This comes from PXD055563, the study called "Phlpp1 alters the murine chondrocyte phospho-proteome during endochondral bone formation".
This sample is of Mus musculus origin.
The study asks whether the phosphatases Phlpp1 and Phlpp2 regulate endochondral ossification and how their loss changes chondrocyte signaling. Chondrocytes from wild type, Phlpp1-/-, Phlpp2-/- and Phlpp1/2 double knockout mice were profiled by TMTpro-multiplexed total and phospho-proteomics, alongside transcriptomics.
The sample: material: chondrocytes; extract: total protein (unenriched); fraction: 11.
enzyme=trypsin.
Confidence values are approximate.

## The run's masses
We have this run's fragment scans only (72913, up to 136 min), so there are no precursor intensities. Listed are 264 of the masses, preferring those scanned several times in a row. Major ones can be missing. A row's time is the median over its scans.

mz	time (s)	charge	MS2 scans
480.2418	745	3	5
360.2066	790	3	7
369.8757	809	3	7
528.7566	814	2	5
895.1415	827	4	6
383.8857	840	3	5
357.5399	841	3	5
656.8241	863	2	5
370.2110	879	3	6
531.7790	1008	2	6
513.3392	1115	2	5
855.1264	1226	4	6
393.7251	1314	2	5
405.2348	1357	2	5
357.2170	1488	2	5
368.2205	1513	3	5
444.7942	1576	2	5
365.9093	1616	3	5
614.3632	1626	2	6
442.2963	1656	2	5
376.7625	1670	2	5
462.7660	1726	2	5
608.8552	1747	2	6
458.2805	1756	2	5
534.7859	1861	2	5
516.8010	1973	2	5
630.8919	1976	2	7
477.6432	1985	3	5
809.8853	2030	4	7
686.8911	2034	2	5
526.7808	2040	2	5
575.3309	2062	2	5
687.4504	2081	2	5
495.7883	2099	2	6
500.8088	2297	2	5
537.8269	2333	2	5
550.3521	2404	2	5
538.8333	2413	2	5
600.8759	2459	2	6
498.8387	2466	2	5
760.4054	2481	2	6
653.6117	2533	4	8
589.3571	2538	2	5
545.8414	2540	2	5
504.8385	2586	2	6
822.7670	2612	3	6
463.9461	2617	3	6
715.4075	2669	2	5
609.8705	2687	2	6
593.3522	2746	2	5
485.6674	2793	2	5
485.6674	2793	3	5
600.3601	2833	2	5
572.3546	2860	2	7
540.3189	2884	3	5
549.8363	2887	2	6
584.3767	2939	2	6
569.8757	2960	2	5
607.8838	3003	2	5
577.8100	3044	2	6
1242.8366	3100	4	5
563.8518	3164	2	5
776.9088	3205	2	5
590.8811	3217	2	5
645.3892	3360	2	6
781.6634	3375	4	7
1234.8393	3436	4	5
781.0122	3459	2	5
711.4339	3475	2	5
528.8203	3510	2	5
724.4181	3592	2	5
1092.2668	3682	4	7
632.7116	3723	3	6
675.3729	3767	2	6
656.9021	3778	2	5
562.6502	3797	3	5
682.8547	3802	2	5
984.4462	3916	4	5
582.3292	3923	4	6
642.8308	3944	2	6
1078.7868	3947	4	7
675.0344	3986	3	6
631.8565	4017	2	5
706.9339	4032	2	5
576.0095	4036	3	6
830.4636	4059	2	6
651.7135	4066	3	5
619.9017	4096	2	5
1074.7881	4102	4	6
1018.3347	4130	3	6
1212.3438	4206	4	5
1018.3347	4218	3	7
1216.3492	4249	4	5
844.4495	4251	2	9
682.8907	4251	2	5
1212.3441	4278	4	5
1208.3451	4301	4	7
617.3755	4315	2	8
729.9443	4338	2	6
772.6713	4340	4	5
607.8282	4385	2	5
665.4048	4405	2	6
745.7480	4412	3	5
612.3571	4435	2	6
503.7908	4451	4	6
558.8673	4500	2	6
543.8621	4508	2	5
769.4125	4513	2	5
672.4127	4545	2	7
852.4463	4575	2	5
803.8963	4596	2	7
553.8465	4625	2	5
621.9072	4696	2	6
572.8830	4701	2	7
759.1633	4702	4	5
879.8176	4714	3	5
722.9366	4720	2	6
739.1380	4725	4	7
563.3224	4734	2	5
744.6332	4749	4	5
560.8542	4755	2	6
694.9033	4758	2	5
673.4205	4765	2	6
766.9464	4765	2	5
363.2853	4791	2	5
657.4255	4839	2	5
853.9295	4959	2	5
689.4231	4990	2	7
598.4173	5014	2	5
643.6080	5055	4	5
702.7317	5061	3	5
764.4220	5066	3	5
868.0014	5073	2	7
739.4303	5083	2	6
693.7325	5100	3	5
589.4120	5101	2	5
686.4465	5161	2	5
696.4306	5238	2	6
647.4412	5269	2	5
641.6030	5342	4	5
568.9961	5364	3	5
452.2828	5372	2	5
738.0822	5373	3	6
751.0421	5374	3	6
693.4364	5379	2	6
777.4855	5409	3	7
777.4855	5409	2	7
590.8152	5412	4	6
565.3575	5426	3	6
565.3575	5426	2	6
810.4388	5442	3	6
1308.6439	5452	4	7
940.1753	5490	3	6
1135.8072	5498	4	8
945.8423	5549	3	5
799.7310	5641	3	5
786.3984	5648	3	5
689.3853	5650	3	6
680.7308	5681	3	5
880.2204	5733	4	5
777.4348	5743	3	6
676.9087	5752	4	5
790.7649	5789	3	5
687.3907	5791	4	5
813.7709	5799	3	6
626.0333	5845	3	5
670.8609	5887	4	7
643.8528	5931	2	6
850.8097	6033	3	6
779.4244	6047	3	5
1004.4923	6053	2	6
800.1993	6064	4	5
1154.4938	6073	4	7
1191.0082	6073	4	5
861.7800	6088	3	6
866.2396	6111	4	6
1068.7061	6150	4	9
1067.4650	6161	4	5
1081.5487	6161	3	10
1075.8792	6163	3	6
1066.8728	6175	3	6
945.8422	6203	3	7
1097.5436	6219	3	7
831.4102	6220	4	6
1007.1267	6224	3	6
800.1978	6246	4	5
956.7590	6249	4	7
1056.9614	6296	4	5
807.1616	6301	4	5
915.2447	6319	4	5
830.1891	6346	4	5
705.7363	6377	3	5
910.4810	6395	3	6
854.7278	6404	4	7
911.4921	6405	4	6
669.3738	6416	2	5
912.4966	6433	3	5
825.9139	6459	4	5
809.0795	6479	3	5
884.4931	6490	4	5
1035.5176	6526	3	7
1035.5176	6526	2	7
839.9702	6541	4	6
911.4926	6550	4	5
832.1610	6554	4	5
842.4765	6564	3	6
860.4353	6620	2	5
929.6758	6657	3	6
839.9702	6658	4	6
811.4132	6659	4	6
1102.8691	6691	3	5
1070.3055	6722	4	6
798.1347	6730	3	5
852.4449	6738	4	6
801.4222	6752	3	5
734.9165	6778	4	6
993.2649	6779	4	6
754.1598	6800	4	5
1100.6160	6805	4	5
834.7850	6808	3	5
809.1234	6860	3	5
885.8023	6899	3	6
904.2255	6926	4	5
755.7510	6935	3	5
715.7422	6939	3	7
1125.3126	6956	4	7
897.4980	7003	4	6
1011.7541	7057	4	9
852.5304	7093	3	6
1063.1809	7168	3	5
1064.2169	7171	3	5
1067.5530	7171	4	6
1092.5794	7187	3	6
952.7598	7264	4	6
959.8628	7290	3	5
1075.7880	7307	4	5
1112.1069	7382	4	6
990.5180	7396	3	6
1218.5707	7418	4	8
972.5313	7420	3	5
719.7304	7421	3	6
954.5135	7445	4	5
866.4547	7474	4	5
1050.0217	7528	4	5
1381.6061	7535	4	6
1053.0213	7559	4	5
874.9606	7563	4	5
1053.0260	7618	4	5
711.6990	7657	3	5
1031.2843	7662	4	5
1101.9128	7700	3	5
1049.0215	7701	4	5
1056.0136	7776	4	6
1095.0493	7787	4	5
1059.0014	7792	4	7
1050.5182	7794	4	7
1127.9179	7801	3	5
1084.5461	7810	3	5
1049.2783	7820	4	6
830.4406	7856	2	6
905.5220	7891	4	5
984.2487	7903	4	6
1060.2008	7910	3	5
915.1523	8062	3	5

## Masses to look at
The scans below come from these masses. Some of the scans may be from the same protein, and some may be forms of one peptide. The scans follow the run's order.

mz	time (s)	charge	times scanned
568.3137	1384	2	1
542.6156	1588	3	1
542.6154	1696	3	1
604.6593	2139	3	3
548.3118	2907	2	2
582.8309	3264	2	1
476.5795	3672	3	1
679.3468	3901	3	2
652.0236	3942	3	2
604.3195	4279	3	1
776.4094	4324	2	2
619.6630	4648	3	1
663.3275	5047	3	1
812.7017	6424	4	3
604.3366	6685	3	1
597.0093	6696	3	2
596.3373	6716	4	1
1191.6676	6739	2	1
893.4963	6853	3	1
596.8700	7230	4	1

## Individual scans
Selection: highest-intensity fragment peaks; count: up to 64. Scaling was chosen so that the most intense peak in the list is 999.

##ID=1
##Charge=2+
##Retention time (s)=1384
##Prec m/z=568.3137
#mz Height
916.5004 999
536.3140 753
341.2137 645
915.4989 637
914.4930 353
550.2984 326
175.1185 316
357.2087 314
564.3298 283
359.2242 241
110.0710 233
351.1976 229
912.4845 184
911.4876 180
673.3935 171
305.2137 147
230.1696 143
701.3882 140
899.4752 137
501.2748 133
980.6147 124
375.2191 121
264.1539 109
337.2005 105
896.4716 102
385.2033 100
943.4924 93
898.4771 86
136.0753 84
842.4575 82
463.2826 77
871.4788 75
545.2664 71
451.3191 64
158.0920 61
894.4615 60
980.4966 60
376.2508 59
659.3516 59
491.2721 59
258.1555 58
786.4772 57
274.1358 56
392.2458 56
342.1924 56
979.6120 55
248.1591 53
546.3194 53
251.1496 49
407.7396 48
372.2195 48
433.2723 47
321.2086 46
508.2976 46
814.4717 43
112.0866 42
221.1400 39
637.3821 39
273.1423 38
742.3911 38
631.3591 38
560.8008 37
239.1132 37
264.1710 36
Ion assignments:
ion	m/z
H immonium	110.0710
R-NH3 immonium	112.0866
y1-NH3	158.0920
y1	175.1185
y2-CH4SO	258.1555
tag ion	305.2137
b4-H2O^2	342.1924
b4^2	351.1976
b1	392.2458
b5^2	407.7396
b2	463.2826
y4-CH4SO	508.2976
parent-CH4SO^2	536.3140
b3-H2O	546.3194
b3	564.3298
a4	673.3935
b4	701.3882
a5	786.4772
b5	814.4717
b6-H2O	943.4924
Sequences that fit:
#1 [+304.2071]-SATHLM[+15.9949]R - high
From: Annexin A8 (Anxa8, O35640)

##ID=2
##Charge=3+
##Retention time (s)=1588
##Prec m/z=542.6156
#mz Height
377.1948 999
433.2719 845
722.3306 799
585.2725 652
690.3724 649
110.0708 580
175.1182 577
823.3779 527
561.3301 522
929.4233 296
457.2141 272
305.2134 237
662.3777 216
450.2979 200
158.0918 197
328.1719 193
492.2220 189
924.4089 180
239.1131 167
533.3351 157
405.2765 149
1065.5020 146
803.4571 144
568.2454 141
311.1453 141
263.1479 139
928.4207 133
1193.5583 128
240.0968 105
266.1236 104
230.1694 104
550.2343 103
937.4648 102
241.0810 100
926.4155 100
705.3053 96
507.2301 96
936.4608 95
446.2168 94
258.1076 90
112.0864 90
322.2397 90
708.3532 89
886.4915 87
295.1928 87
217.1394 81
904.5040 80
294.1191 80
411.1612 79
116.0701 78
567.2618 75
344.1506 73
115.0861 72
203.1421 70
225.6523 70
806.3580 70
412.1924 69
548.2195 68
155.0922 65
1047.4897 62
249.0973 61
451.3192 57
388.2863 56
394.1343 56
Ion assignments:
ion	m/z
H immonium	110.0708
R-NH3 immonium	112.0864
y1-NH3	158.0918
y1	175.1182
internal TH	239.1131
internal QE-H2O	240.0968
internal QE	258.1076
internal HQ	266.1236
tag ion	305.2134
y2-NH3	311.1453
y2	328.1719
a1	405.2765
internal QEH[+15.9949]	411.1612
y6^2	412.1924
b1	433.2719
y3	457.2141
a2	533.3351
internal HQEH[+15.9949]	548.2195
b2	561.3301
y4-H2O	567.2618
y4-NH3	568.2454
y4	585.2725
a3	662.3777
b3	690.3724
y5-NH3	705.3053
y5	722.3306
b4	803.4571
y6-NH3	806.3580
y6	823.3779
b5-H2O	886.4915
b5	904.5040
y7	936.4608
y7 13C	937.4648
y8-H2O	1047.4897
y8	1065.5020
y9	1193.5583
Sequences that fit:
#1 [+304.2071]-QQELTHQEH[+15.9949]R - fairly high
From: Vinculin (Vcl, Q64727)

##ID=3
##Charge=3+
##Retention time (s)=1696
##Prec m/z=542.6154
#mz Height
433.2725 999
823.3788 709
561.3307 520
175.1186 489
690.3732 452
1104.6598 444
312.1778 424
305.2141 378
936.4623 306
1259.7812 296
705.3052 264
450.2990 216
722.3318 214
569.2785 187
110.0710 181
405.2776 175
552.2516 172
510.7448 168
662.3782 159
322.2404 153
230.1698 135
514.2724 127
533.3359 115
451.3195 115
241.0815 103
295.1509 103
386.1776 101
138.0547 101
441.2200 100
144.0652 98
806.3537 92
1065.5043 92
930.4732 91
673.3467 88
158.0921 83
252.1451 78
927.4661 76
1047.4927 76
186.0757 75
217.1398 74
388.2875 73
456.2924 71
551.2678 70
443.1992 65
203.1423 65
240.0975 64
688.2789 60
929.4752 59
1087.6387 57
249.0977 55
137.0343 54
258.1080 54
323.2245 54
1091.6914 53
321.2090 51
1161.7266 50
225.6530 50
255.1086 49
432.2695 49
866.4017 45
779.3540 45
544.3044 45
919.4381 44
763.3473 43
Same precursor as scan 2, but 2 min later. A modification may sit on another residue here, which would move the fragments between the two sites. Shared peaks include scan 2's b1, b2, b3, y1, y5, y6, y7 and y8.
Ion assignments:
ion	m/z
H immonium	110.0710
y1-NH3	158.0921
y1	175.1186
internal QE-H2O	240.0975
internal TH[+15.9949]	255.1086
internal QE	258.1080
y2-NH3	295.1509
tag ion	305.2141
y2	312.1778
a1	405.2776
b1	433.2725
y3	441.2200
a2	533.3359
b2-NH3	544.3044
y4-H2O	551.2678
y4-NH3	552.2516
b2	561.3307
y4	569.2785
a3	662.3782
b3-NH3	673.3467
b3	690.3732
y5-NH3	705.3052
y5	722.3318
y6-NH3	806.3537
y6	823.3788
y7-NH3	919.4381
y7	936.4623
y8-H2O	1047.4927
y8	1065.5043
Sequences that fit:
#1 [+304.2071]-QQELTH[+15.9949]QEHR - fairly high
From: Vinculin (Vcl, Q64727)

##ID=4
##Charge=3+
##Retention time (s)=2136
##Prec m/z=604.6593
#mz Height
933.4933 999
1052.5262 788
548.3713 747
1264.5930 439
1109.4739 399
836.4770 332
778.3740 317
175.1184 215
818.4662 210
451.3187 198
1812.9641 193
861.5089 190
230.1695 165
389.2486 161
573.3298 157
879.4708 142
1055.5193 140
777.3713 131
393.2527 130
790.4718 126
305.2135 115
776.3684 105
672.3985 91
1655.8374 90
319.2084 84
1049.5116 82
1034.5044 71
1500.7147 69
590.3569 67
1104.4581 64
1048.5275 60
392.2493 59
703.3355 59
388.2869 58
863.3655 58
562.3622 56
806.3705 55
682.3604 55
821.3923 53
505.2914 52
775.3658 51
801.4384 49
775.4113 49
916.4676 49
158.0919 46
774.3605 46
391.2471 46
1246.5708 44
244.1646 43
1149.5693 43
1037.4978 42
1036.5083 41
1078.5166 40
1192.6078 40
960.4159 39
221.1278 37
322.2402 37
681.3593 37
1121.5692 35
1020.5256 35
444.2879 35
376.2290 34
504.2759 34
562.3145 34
Ion assignments:
ion	m/z
tag ion	305.2135
y1	451.3187
y2	548.3713
a2	562.3622
b2-NH3	573.3298
b2	590.3569
b3-NH3	672.3985
y4-NH3	775.4113
a4	790.4718
b4-NH3	801.4384
b4	818.4662
y5	879.4708
b5-NH3	916.4676
b5	933.4933
b6	1020.5256
a7	1121.5692
b7	1149.5693
b8	1264.5930
Sequences that fit:
#1 [+304.2071]-REVEN[+0.9840]SEDPK[+304.2071] - high
From: Vinculin (Vcl, Q64727)

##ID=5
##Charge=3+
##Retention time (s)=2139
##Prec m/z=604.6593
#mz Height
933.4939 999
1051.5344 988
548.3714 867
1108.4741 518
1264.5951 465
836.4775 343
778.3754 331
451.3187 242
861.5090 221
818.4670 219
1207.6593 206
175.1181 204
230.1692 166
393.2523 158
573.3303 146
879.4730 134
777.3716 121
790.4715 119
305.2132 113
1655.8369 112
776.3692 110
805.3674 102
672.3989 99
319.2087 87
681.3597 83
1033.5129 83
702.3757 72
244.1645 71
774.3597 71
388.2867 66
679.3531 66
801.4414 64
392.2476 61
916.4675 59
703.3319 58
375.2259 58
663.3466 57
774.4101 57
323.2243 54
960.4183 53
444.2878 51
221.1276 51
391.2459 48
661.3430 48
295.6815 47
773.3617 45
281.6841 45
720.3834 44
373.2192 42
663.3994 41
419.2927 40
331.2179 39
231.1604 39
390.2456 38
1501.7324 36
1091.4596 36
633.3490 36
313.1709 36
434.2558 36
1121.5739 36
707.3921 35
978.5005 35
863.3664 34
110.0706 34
The same precursor as scan 4 and at about the same time. Recurring here: that scan's b4, b5, b8, y1, y2 and y5.
Ion assignments:
ion	m/z
b1^2	231.1604
b2^2	295.6815
tag ion	305.2132
y1	451.3187
y2	548.3714
b2-NH3	573.3303
y3	663.3994
b3-NH3	672.3989
a4	790.4715
b4-NH3	801.4414
b4	818.4670
y5	879.4730
b5-NH3	916.4675
b5	933.4939
b8	1264.5951
Sequences that fit:
#1 [+304.2071]-REVEN[+0.9840]SEDPK[+304.2071] - high
From: Vinculin (Vcl, Q64727)

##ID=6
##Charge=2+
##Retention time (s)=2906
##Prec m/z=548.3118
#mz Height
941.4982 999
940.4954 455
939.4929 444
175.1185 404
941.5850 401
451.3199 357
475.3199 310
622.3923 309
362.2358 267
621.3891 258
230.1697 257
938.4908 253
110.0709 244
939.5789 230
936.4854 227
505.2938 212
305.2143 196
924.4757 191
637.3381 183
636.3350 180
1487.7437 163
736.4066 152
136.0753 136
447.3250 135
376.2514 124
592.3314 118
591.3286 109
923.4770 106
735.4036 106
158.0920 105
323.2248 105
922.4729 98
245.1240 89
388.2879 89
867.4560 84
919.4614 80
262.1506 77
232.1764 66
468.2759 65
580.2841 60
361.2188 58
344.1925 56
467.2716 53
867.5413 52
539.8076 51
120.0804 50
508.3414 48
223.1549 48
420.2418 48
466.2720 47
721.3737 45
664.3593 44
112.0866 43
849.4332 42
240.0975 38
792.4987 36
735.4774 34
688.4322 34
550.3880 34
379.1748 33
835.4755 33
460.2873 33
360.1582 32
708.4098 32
Ion assignments:
ion	m/z
R-NH3 immonium	112.0866
y1-NH3	158.0920
y1	175.1185
y2-NH3	245.1240
y2	262.1506
tag ion	305.2143
y3-NH3	344.1925
y3	361.2188
b1	376.2514
y4	460.2873
b2	505.2938
y5	591.3286
b3	636.3350
b4	735.4036
Sequences that fit:
#1 [+304.2071]-AEMVVSR - high
From: Leucine zipper protein 1 (Luzp1, Q8R4U7)

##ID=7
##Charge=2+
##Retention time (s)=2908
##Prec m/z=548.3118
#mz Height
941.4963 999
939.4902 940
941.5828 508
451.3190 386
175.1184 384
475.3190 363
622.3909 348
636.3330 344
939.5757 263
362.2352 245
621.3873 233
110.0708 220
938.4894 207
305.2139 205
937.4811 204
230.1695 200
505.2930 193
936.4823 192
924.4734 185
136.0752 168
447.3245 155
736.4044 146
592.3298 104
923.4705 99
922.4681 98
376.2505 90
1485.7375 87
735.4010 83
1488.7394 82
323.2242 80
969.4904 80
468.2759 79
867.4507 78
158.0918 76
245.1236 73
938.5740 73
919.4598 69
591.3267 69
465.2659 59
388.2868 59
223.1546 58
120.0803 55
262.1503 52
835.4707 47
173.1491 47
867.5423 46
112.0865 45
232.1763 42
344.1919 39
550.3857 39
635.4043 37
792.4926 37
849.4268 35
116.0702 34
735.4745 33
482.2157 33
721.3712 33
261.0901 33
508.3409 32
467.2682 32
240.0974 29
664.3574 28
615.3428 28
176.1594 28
The same precursor as scan 6 and at about the same time. Recurring here: that scan's b1, b2, b3, b4, y1, y2 and y5.
Ion assignments:
ion	m/z
R-NH3 immonium	112.0865
y1-NH3	158.0918
y1	175.1184
y2-NH3	245.1236
y2	262.1503
tag ion	305.2139
y3-NH3	344.1919
b1	376.2505
b2	505.2930
y5	591.3267
b3	636.3330
b4	735.4010
Sequences that fit:
#1 [+304.2071]-AEMVVSR - fairly high
From: Leucine zipper protein 1 (Luzp1, Q8R4U7)

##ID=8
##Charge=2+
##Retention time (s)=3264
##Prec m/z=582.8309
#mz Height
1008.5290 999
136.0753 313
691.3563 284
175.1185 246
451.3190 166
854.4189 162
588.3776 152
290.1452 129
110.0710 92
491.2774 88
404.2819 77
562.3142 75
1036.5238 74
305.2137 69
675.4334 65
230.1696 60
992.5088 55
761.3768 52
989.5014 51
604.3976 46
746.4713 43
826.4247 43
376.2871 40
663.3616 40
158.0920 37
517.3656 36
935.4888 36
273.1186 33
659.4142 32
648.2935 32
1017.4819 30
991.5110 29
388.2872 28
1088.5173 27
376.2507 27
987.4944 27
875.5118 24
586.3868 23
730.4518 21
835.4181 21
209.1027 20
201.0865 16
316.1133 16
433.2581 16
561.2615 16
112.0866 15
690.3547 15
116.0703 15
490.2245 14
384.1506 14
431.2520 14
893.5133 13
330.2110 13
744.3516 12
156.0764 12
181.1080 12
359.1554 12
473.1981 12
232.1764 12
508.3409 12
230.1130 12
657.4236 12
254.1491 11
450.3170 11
Ion assignments:
ion	m/z
R-NH3 immonium	112.0866
y1-NH3	158.0920
y1	175.1185
internal SAA	230.1130
y2-NH3	273.1186
y2	290.1452
tag ion	305.2137
internal AED	316.1133
internal SAAE	359.1554
a1	376.2871
b1	404.2819
y4-NH3	473.1981
y4	490.2245
b2	517.3656
y5	561.2615
b3-H2O	586.3868
b3	604.3976
y6	648.2935
b4-H2O	657.4236
b4	675.4334
y7-NH3	744.3516
b5	746.4713
y7	761.3768
b6	875.5118
Sequences that fit:
#1 [+304.2071]-VLSAAEDR - high
From: E3 ubiquitin-protein ligase TRIM47 (Trim47, Q8C0E3)
Probable second peptide in the scan: [+304.2071]-ADAEYYAAHK[+304.2071] [z=3] - y1 451.3190, b2 491.2774, b3 562.3142, y2 588.3776, y3 659.4142, b4 691.3563, y4 730.4518, b5 854.4189, y5 893.5133, b6 1017.4819, b7 1088.5173

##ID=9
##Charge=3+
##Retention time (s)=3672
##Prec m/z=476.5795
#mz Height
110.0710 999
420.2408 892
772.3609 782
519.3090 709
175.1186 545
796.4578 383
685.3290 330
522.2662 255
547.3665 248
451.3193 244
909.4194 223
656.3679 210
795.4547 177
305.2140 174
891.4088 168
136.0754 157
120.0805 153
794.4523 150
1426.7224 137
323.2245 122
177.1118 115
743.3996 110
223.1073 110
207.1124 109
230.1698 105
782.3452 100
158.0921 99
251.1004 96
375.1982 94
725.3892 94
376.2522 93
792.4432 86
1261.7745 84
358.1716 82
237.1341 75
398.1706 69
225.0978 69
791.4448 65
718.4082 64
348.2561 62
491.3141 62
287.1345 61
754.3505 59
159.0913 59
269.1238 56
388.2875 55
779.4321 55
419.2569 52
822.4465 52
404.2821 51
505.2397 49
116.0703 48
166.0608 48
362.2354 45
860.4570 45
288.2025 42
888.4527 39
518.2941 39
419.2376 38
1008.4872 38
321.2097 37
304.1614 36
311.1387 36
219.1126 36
Ion assignments:
ion	m/z
H immonium	110.0710
F immonium	120.0805
Y immonium	136.0754
y1-NH3	158.0921
y1	175.1186
internal FA	219.1126
internal SY-CO	223.1073
internal HS	225.0978
internal VH	237.1341
internal SY	251.1004
y2-NH3	287.1345
y2	304.1614
tag ion	305.2140
internal YF	311.1387
y3-NH3	358.1716
y3	375.1982
internal SYF	398.1706
b1	420.2408
a2	491.3141
y4-NH3	505.2397
b2	519.3090
y4	522.2662
b3	656.3679
y5	685.3290
b4-H2O	725.3892
b4	743.3996
y6-H2O	754.3505
y6	772.3609
b5-H2O	888.4527
y7-H2O	891.4088
y7	909.4194
y8	1008.4872
Sequences that fit:
#1 [+304.2071]-N[+0.9840]VHSYFAER - high
From: Annexin A8 (Anxa8, O35640)

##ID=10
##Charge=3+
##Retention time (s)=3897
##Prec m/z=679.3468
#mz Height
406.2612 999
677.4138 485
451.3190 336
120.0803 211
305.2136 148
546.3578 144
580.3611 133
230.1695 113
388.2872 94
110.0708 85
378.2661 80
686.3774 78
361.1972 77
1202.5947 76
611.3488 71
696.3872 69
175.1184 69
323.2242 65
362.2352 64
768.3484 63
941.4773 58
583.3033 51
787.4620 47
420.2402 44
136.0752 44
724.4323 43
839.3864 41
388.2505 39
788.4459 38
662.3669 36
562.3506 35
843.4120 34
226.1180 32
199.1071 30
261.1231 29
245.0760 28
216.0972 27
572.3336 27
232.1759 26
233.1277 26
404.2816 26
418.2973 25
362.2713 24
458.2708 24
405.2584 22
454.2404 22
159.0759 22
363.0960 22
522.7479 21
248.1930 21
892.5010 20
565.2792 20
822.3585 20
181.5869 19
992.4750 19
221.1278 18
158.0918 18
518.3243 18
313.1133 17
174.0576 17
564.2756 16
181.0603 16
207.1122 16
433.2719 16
Ion assignments:
ion	m/z
F immonium	120.0803
internal GT	159.0759
internal SQ	216.0972
internal QP	226.1180
tag ion	305.2136
internal PC[+47.9847]N	363.0960
a1	378.2661
b1	406.2612
y1	451.3190
y2-H2O	562.3506
y2	580.3611
y3	677.4138
b4	768.3484
y4-H2O	787.4620
y4-NH3	788.4459
b5-NH3	822.3585
b5	839.3864
y5	892.5010
Sequences that fit:
#1 [+304.2071]-TPC[+47.9847]NAGTFSQPEK[+304.2071] - fairly high
From: Mitotic checkpoint protein BUB3 (Bub3, Q9WVA3)

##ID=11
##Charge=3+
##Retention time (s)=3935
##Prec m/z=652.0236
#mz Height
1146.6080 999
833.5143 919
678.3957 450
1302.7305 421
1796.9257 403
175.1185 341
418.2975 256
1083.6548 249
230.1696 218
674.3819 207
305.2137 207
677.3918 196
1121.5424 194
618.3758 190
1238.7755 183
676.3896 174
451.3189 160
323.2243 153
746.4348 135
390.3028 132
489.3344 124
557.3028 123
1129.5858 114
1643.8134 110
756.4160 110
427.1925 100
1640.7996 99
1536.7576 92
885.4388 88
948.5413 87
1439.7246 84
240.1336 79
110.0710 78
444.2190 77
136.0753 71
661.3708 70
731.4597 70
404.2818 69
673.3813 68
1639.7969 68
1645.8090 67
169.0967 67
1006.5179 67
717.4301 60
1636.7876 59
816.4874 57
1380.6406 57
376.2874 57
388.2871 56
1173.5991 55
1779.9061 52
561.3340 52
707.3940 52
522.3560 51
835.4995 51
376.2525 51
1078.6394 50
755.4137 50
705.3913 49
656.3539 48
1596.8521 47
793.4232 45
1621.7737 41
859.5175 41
Ion assignments:
ion	m/z
y1	175.1185
tag ion	305.2137
a1	390.3028
b1	418.2975
b2	489.3344
b3	618.3758
b4	731.4597
y4-NH3	816.4874
y4	833.5143
y5	948.5413
b6	1006.5179
b7	1121.5424
y10	1536.7576
Sequences that fit:
#1 [+304.2071]-IAELC[+57.0215]DDPK[+304.2071]ER - high
From: Vinculin (Vcl, Q64727)
Probable second peptide in the scan: [+304.2071]-LAGAELPGDR [z=2] - y4 444.2190, y5 557.3028, b5 746.4348, b6 859.5175, y9 885.4388

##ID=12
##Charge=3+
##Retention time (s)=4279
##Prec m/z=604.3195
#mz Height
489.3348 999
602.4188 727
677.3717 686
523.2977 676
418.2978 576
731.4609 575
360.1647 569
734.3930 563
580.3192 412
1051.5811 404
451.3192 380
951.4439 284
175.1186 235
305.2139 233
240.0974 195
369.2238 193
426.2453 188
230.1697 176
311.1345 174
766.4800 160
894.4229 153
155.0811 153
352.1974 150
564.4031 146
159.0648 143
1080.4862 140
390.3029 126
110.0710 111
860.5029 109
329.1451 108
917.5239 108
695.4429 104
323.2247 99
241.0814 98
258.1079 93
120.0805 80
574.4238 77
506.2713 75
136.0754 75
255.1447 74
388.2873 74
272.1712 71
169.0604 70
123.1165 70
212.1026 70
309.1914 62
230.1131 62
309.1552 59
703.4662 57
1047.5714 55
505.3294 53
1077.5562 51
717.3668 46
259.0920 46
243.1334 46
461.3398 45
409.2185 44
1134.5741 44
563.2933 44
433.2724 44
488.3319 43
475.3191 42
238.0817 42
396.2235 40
Ion assignments:
ion	m/z
internal GP	155.0811
y1	175.1186
internal GPG	212.1026
internal EE-H2O	241.0814
internal LE	243.1334
y2-NH3	255.1447
internal EE	259.0920
y2	272.1712
tag ion	305.2139
internal GPGP	309.1552
y3-NH3	352.1974
y3	369.2238
a1	390.3029
y4-NH3	409.2185
b1	418.2978
y4	426.2453
a2	461.3398
b2	489.3348
y5-NH3	506.2713
y5	523.2977
y6-NH3	563.2933
a3	574.4238
y6	580.3192
b3	602.4188
y7	677.3717
a4	703.4662
y8-NH3	717.3668
b4	731.4609
y8	734.3930
b5	860.5029
y9	894.4229
b6	917.5239
y10	951.4439
b7	1077.5562
y11	1080.4862
b8	1134.5741
Sequences that fit:
#1 [+304.2071]-LALEEGC[+57.0215]GPGPGPPR - high
From: E3 ubiquitin-protein ligase TRIM47 (Trim47, Q8C0E3)

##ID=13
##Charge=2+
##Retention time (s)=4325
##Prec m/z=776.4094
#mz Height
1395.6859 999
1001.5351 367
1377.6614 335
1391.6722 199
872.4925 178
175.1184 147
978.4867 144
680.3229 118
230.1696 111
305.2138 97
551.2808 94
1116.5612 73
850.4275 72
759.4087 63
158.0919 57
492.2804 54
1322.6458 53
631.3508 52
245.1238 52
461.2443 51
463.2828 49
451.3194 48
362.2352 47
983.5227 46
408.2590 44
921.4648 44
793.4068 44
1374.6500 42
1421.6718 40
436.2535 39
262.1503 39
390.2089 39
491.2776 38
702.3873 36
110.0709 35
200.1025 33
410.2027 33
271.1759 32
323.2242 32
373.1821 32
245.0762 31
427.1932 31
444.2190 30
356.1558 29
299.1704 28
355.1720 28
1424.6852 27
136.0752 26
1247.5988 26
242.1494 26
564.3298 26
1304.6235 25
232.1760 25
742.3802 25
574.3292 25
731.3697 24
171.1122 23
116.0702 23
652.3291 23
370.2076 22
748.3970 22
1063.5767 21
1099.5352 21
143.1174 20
Ion assignments:
ion	m/z
internal LG-CO	143.1174
y1-NH3	158.0919
internal LG	171.1122
y1	175.1184
internal AQ	200.1025
internal LGA	242.1494
internal DE	245.0762
y2-NH3	245.1238
y2	262.1503
internal LGAG	299.1704
tag ion	305.2138
internal GIAQ	370.2076
y3-NH3	373.1821
y3	390.2089
a1	408.2590
b1	436.2535
y4-NH3	444.2190
y4	461.2443
b2	551.2808
y5	574.3292
y6	631.3508
a3	652.3291
b3	680.3229
y7	702.3873
y8-NH3	742.3802
y8	759.4087
b4	793.4068
b5	850.4275
y9	872.4925
b6	921.4648
b7	978.4867
y10-H2O	983.5227
y10	1001.5351
y11-NH3	1099.5352
y11	1116.5612
Sequences that fit:
#1 [+304.2071]-MDELGAGIAQSR - high
From: E3 ubiquitin-protein ligase TRIM47 (Trim47, Q8C0E3)

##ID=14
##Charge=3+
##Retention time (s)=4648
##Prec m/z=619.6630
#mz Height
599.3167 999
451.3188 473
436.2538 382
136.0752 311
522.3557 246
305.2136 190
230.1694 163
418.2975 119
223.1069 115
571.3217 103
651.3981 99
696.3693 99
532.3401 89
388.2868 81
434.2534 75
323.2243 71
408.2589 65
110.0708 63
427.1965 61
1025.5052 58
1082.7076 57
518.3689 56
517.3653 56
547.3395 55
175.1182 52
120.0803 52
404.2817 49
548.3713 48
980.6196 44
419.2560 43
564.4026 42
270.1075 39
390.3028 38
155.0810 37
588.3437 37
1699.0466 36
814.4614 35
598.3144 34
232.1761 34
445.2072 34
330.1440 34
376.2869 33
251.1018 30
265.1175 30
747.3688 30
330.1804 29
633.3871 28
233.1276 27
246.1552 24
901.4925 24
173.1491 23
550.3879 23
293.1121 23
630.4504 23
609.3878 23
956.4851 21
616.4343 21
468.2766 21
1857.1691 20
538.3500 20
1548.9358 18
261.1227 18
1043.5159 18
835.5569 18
Ion assignments:
ion	m/z
Y immonium	136.0752
internal YS-CO	223.1069
internal YP-CO	233.1276
internal YS	251.1018
internal YP	261.1227
internal YE-CO	265.1175
internal YE	293.1121
tag ion	305.2136
a1	408.2589
b1	436.2538
internal PPYS	445.2072
y1	451.3188
y2	522.3557
a2	571.3217
b2	599.3167
y3-H2O	633.3871
y3	651.3981
b3	696.3693
y4	814.4614
y5	901.4925
b5	956.4851
b6-H2O	1025.5052
b6	1043.5159
Sequences that fit:
#1 [+304.2071]-MYPPYSYEAK[+304.2071] - high
From: Annexin A8 (Anxa8, O35640)

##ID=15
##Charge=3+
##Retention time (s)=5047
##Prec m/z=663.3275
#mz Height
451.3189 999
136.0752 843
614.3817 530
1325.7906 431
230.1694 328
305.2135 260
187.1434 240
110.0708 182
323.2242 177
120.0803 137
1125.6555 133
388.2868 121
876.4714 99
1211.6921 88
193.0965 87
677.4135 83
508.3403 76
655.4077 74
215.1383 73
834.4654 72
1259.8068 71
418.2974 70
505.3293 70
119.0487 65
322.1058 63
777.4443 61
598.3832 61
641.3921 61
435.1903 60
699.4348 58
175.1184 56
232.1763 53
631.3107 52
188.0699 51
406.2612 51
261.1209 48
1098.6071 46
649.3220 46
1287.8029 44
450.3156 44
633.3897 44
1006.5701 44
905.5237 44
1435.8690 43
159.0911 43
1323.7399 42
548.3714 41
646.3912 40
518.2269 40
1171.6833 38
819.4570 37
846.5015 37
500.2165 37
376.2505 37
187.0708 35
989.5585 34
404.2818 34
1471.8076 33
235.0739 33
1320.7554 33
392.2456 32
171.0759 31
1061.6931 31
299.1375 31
Ion assignments:
ion	m/z
Y immonium	136.0752
internal AD	187.0708
a2	187.1434
b2	215.1383
internal SM[+15.9949]	235.0739
tag ion	305.2135
internal SSM[+15.9949]	322.1058
internal LSSM[+15.9949]	435.1903
y1	451.3189
b5-H2O	518.2269
y2	614.3817
b6-H2O	631.3107
b6	649.3220
y3	777.4443
y4	834.4654
Sequences that fit:
#1 TLSSM[+15.9949]IMADTSGYYK[+304.2071] - fairly high
From: Annexin A8 (Anxa8, O35640)

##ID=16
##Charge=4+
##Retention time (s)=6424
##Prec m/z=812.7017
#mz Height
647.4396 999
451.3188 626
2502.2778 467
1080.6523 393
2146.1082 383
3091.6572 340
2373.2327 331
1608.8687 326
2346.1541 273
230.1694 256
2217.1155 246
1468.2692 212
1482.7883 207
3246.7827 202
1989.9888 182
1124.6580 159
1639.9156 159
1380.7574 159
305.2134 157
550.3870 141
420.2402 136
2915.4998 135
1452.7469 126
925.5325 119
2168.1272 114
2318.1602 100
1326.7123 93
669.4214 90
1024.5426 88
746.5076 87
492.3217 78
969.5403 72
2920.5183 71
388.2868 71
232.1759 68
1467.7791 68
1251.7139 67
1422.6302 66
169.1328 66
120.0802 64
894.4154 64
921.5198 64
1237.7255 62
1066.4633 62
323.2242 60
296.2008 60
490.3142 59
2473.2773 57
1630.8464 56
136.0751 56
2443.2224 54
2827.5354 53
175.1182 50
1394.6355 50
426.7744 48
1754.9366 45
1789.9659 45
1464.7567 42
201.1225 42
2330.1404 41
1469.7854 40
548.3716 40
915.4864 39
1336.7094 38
Ion assignments:
ion	m/z
internal LS	201.1225
tag ion	305.2134
b1	420.2402
b2^2	426.7744
y1	451.3188
y2	550.3870
y3	647.4396
y4	746.5076
b4	1080.6523
b6	1251.7139
y9	1326.7123
b7	1380.7574
b9	1608.8687
y12	1639.9156
y13	1754.9366
b14	2146.1082
y17	2168.1272
b16	2373.2327
b17	2502.2778
Sequences that fit:
#1 [+304.2071]-DK[+304.2071]LDGNELDLSLSDLNEVPVK[+304.2071] and a sodium ion in place of a proton (+21.982 Da), position not fixed by the fragments - fairly high
From: Leucine-rich repeat-containing protein 59 (Lrrc59, Q922Q8)

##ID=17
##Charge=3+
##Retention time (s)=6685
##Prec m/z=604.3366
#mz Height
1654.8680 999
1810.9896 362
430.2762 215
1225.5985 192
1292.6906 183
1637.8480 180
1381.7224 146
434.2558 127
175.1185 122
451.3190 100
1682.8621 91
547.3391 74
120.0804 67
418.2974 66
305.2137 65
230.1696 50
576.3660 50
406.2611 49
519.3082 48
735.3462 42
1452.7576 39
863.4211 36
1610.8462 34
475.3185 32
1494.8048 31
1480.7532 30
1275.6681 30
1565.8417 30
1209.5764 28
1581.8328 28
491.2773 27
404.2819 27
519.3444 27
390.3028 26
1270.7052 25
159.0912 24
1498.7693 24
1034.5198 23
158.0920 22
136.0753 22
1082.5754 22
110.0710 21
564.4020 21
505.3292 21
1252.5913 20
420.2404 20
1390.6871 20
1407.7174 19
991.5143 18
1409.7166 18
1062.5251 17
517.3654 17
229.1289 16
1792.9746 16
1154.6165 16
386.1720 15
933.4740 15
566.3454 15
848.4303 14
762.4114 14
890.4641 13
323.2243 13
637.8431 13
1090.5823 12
Ion assignments:
ion	m/z
y1-NH3	158.0920
y1	175.1185
y2-NH3	229.1289
tag ion	305.2137
b1	404.2819
y8-H2O^2	420.2404
y4	430.2762
b7	1082.5754
y12	1270.7052
b10	1381.7224
y13-NH3	1390.6871
y13	1407.7174
b11	1494.8048
b12	1565.8417
parent	1810.9896
Sequences that fit:
#1 [+304.2071]-VDQLTAQLADLAAR and a sodium ion in place of a proton (+21.982 Da), position not fixed by the fragments - fairly high
From: Vinculin (Vcl, Q64727)

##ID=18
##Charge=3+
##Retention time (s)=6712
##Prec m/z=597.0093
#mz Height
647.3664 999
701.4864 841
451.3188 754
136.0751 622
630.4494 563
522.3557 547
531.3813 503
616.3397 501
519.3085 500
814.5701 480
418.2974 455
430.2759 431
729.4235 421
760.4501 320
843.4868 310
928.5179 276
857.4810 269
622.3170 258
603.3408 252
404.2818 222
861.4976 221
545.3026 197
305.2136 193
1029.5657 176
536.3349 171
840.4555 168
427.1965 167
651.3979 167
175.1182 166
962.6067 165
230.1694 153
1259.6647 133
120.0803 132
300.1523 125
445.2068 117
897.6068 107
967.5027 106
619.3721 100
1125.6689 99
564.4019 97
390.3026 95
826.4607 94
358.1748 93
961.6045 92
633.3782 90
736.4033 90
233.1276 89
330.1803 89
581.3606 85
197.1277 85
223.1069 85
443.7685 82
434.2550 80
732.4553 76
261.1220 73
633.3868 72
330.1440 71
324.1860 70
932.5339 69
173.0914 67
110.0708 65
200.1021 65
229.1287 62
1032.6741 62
Relative to scan 17, this peptide measures about 21.98 Da lighter. Recurring here: scan 17's b1, y1 and y4.
Ion assignments:
ion	m/z
y1	175.1182
y2-NH3	229.1287
internal LAD	300.1523
tag ion	305.2136
b1	404.2818
y4	430.2759
b2	519.3085
y5	545.3026
y6	616.3397
a3	619.3721
b3	647.3664
y7	729.4235
a4	732.4553
b4	760.4501
y8-NH3	840.4555
b5-H2O	843.4868
y8	857.4810
b5	861.4976
y9	928.5179
b6	932.5339
y10	1029.5657
Sequences that fit:
#1 [+304.2071]-VDQLTAQLADLAAR - high
From: Vinculin (Vcl, Q64727)
Probable second peptide in the scan: [+304.2071]-LIVALM[+15.9949]YPPYSYEAK[+304.2071] [z=4] - y1 451.3188, y2 522.3557, b2 531.3813, b3 630.4494, y3 651.3979, b4 701.4864, b5 814.5701, b6 961.6045

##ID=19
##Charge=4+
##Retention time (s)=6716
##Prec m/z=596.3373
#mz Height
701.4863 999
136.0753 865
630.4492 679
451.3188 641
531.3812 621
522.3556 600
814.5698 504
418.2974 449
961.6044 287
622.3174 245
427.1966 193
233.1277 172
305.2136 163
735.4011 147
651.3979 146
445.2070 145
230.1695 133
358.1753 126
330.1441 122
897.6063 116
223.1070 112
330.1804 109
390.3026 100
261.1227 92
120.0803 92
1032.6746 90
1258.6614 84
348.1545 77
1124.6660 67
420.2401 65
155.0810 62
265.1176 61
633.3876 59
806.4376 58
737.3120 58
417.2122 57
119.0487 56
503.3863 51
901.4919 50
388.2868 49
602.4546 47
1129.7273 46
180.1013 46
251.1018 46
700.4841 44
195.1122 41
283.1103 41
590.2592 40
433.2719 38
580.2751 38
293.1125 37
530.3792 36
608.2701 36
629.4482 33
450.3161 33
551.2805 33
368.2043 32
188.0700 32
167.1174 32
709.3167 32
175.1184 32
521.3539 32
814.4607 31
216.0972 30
Compared with scan 14, the neutral mass is about 525.35 Da heavier. The peaks in common include scan 14's y1, y2, y3, y4 and y5. Shifted by that mass: scan 14's b1 to 961.6044 (b6 here), b2 to 1124.6660 (b7 here).
Ion assignments:
ion	m/z
Y immonium	136.0753
internal PP-CO	167.1174
internal PP	195.1122
internal YS-CO	223.1070
internal YP-CO	233.1277
internal YS	251.1018
internal YP	261.1227
internal YE-CO	265.1176
internal YE	293.1125
tag ion	305.2136
internal PYS-H2O	330.1441
internal PYS	348.1545
internal YPP	358.1753
a1	390.3026
b1	418.2974
internal PPYS	445.2070
y1	451.3188
a2	503.3863
y2	522.3556
b2	531.3812
a3	602.4546
internal PPYSY	608.2701
b3	630.4492
y3-H2O	633.3876
y3	651.3979
b4	701.4863
internal PPYSYE	737.3120
y4	814.4607
b5	814.5698
b6-CH4SO	897.6063
y5	901.4919
b6	961.6044
b7	1124.6660
y8	1258.6614
Sequences that fit:
#1 [+304.2071]-LIVALM[+15.9949]YPPYSYEAK[+304.2071] - high
From: Annexin A8 (Anxa8, O35640)

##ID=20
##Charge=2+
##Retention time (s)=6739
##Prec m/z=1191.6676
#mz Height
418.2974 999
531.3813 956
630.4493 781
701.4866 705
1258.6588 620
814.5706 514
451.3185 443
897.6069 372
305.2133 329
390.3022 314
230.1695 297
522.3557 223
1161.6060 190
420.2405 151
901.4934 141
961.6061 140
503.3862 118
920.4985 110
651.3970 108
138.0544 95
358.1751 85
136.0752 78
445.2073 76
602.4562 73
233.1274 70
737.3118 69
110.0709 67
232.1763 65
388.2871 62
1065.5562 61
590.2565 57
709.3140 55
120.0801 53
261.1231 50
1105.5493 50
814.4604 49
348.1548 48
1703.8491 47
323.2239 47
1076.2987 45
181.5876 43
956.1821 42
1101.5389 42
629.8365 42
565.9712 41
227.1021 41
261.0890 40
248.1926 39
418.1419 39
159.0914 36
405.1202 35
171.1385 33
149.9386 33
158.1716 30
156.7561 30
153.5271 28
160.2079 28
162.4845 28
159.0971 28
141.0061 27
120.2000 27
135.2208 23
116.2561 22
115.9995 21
The same neutral mass as scan 19, in a different charge state and at about the same time. Recurring here: scan 19's b5, b6, y1, y2, y3, y4, y5 and y8.
Ion assignments:
ion	m/z
Y immonium	136.0752
internal YP-CO	233.1274
internal YP	261.1231
tag ion	305.2133
internal PYS	348.1548
internal YPP	358.1751
a1	390.3022
b1	418.2974
internal PPYS	445.2073
y1	451.3185
a2	503.3862
y2	522.3557
b2	531.3813
a3	602.4562
y8^2	629.8365
b3	630.4493
y3	651.3970
b4	701.4866
internal PPYSYE	737.3118
y4	814.4604
b5	814.5706
b6-CH4SO	897.6069
y5	901.4934
b6	961.6061
y7	1161.6060
y8	1258.6588
Sequences that fit:
#1 [+304.2071]-LIVALM[+15.9949]YPPYSYEAK[+304.2071] - high
From: Annexin A8 (Anxa8, O35640)

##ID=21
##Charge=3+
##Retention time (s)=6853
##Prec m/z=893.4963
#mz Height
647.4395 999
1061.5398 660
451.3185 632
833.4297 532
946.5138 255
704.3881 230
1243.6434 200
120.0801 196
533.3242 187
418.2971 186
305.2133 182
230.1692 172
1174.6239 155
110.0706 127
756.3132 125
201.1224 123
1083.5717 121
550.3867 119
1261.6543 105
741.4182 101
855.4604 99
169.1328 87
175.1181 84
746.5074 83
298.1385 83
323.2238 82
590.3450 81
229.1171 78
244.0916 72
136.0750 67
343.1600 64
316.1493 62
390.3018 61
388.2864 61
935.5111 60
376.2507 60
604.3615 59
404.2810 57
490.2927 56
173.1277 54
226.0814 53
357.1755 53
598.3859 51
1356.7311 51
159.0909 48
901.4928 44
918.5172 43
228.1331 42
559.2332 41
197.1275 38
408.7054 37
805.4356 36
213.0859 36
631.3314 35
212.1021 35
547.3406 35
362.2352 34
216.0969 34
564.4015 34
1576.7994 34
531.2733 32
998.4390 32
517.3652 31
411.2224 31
Compared with scan 16, this peptide measures about 569.31 Da lighter. The peaks in common include that scan's y1, y2, y3 and y4. Moved by the same mass: that scan's b14 to 1576.7994 (b12 here).
Ion assignments:
ion	m/z
internal VP-CO	169.1328
internal LS-CO	173.1277
internal VP	197.1275
internal LS	201.1224
internal NE-CO	216.0969
internal NE-H2O	226.0814
internal LN	228.1331
internal LD	229.1171
internal NE	244.0916
internal DLS-H2O	298.1385
tag ion	305.2133
internal DLS	316.1493
internal DLN	343.1600
internal NEL	357.1755
a1	390.3018
b1	418.2971
y1	451.3185
b2	533.3242
y2	550.3867
b3	590.3450
y3	647.4395
b4	704.3881
y4	746.5074
a5	805.4356
b5	833.4297
a6	918.5172
b6	946.5138
b7	1061.5398
b8	1174.6239
b9-H2O	1243.6434
b9	1261.6543
b10-H2O	1356.7311
b12	1576.7994
Sequences that fit:
#1 [+304.2071]-LDGNELDLSLSDLNEVPVK[+304.2071] - high
From: Leucine-rich repeat-containing protein 59 (Lrrc59, Q922Q8)

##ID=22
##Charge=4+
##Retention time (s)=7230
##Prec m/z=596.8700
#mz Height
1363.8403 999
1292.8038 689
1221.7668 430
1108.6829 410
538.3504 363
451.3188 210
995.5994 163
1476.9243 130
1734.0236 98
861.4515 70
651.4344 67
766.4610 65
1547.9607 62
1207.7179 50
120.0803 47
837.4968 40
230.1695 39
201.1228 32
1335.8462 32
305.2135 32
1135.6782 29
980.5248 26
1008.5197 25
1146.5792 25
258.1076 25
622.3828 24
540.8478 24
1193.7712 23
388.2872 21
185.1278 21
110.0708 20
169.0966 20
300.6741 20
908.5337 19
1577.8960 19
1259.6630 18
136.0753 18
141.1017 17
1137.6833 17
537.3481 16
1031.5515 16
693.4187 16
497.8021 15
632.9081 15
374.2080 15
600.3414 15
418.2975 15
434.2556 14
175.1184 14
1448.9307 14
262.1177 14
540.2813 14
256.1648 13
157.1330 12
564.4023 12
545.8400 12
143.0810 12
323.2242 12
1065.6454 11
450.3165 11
Ion assignments:
ion	m/z
internal AA	143.0810
internal LA-CO	157.1330
internal LA	185.1278
internal LS	201.1228
internal LAA	256.1648
internal AAD	258.1076
tag ion	305.2135
b1	434.2556
y1	451.3188
y2	538.3504
b4-H2O^2	545.8400
y3	651.4344
y4	766.4610
y5	837.4968
y6	908.5337
b3	995.5994
b4	1108.6829
a5	1193.7712
b5	1221.7668
b6	1292.8038
a7	1335.8462
b7	1363.8403
a8	1448.9307
b8	1476.9243
b9	1547.9607
b11	1734.0236
Sequences that fit:
#1 [+304.2071]-EK[+304.2071]EILAAIAADLSK[+304.2071] - high
From: Aldehyde dehydrogenase family 3 member A2 (Aldh3a2, P47740)

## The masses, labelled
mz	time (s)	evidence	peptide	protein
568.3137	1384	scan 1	[+304.2071]-SATHLM[+15.9949]R	Anxa8
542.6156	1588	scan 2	[+304.2071]-QQELTHQEH[+15.9949]R	Vcl
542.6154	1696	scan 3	[+304.2071]-QQELTH[+15.9949]QEHR	Vcl
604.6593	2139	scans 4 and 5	[+304.2071]-REVEN[+0.9840]SEDPK[+304.2071]	Vcl
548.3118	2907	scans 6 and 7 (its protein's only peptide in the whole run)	[+304.2071]-AEMVVSR	Luzp1 (rests on one peptide)
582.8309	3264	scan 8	[+304.2071]-VLSAAEDR	Trim47
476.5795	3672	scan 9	[+304.2071]-N[+0.9840]VHSYFAER	Anxa8
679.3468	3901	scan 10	[+304.2071]-TPC[+47.9847]NAGTFSQPEK[+304.2071]	Bub3
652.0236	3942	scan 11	[+304.2071]-IAELC[+57.0215]DDPK[+304.2071]ER	Vcl
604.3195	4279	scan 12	[+304.2071]-LALEEGC[+57.0215]GPGPGPPR	Trim47
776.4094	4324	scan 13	[+304.2071]-MDELGAGIAQSR	Trim47
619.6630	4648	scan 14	[+304.2071]-MYPPYSYEAK[+304.2071]	Anxa8
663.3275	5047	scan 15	TLSSM[+15.9949]IMADTSGYYK[+304.2071]	Anxa8
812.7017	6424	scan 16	[+304.2071]-DK[+304.2071]LDGNELDLSLSDLNEVPVK[+304.2071] with a sodium ion in place of a proton (+21.982 Da) (unlocalised)	Lrrc59
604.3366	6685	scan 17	[+304.2071]-VDQLTAQLADLAAR, carrying a sodium ion in place of a proton (+21.982 Da) at an undetermined site	Vcl
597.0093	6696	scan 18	[+304.2071]-VDQLTAQLADLAAR	Vcl
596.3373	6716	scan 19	[+304.2071]-LIVALM[+15.9949]YPPYSYEAK[+304.2071]	Anxa8
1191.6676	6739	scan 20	[+304.2071]-LIVALM[+15.9949]YPPYSYEAK[+304.2071]	Anxa8
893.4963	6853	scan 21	[+304.2071]-LDGNELDLSLSDLNEVPVK[+304.2071]	Lrrc59
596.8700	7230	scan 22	[+304.2071]-EK[+304.2071]EILAAIAADLSK[+304.2071]	Aldh3a2

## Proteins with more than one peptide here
- Scans 1, 9, 14, 15, 19 and 20: 5 peptides of Annexin A8 (Anxa8, O35640). These scans cover residues 86-100, 209-215, 253-261 and 302-316 of its 327 residues.
- Scans 2, 3, 4, 5, 11, 17 and 18: 4 peptides of Vinculin (Vcl, Q64727). These scans cover residues 179-188, 418-428, 548-561 and 769-778 of its 1066 residues.
- Scans 8, 12 and 13: 3 peptides of E3 ubiquitin-protein ligase TRIM47 (Trim47, Q8C0E3). These scans cover residues 235-254 and 345-359 of its 641 residues.
- Scans 16 and 21: 2 peptides of Leucine-rich repeat-containing protein 59 (Lrrc59, Q922Q8). These scans cover residues 13-33 of its 307 residues.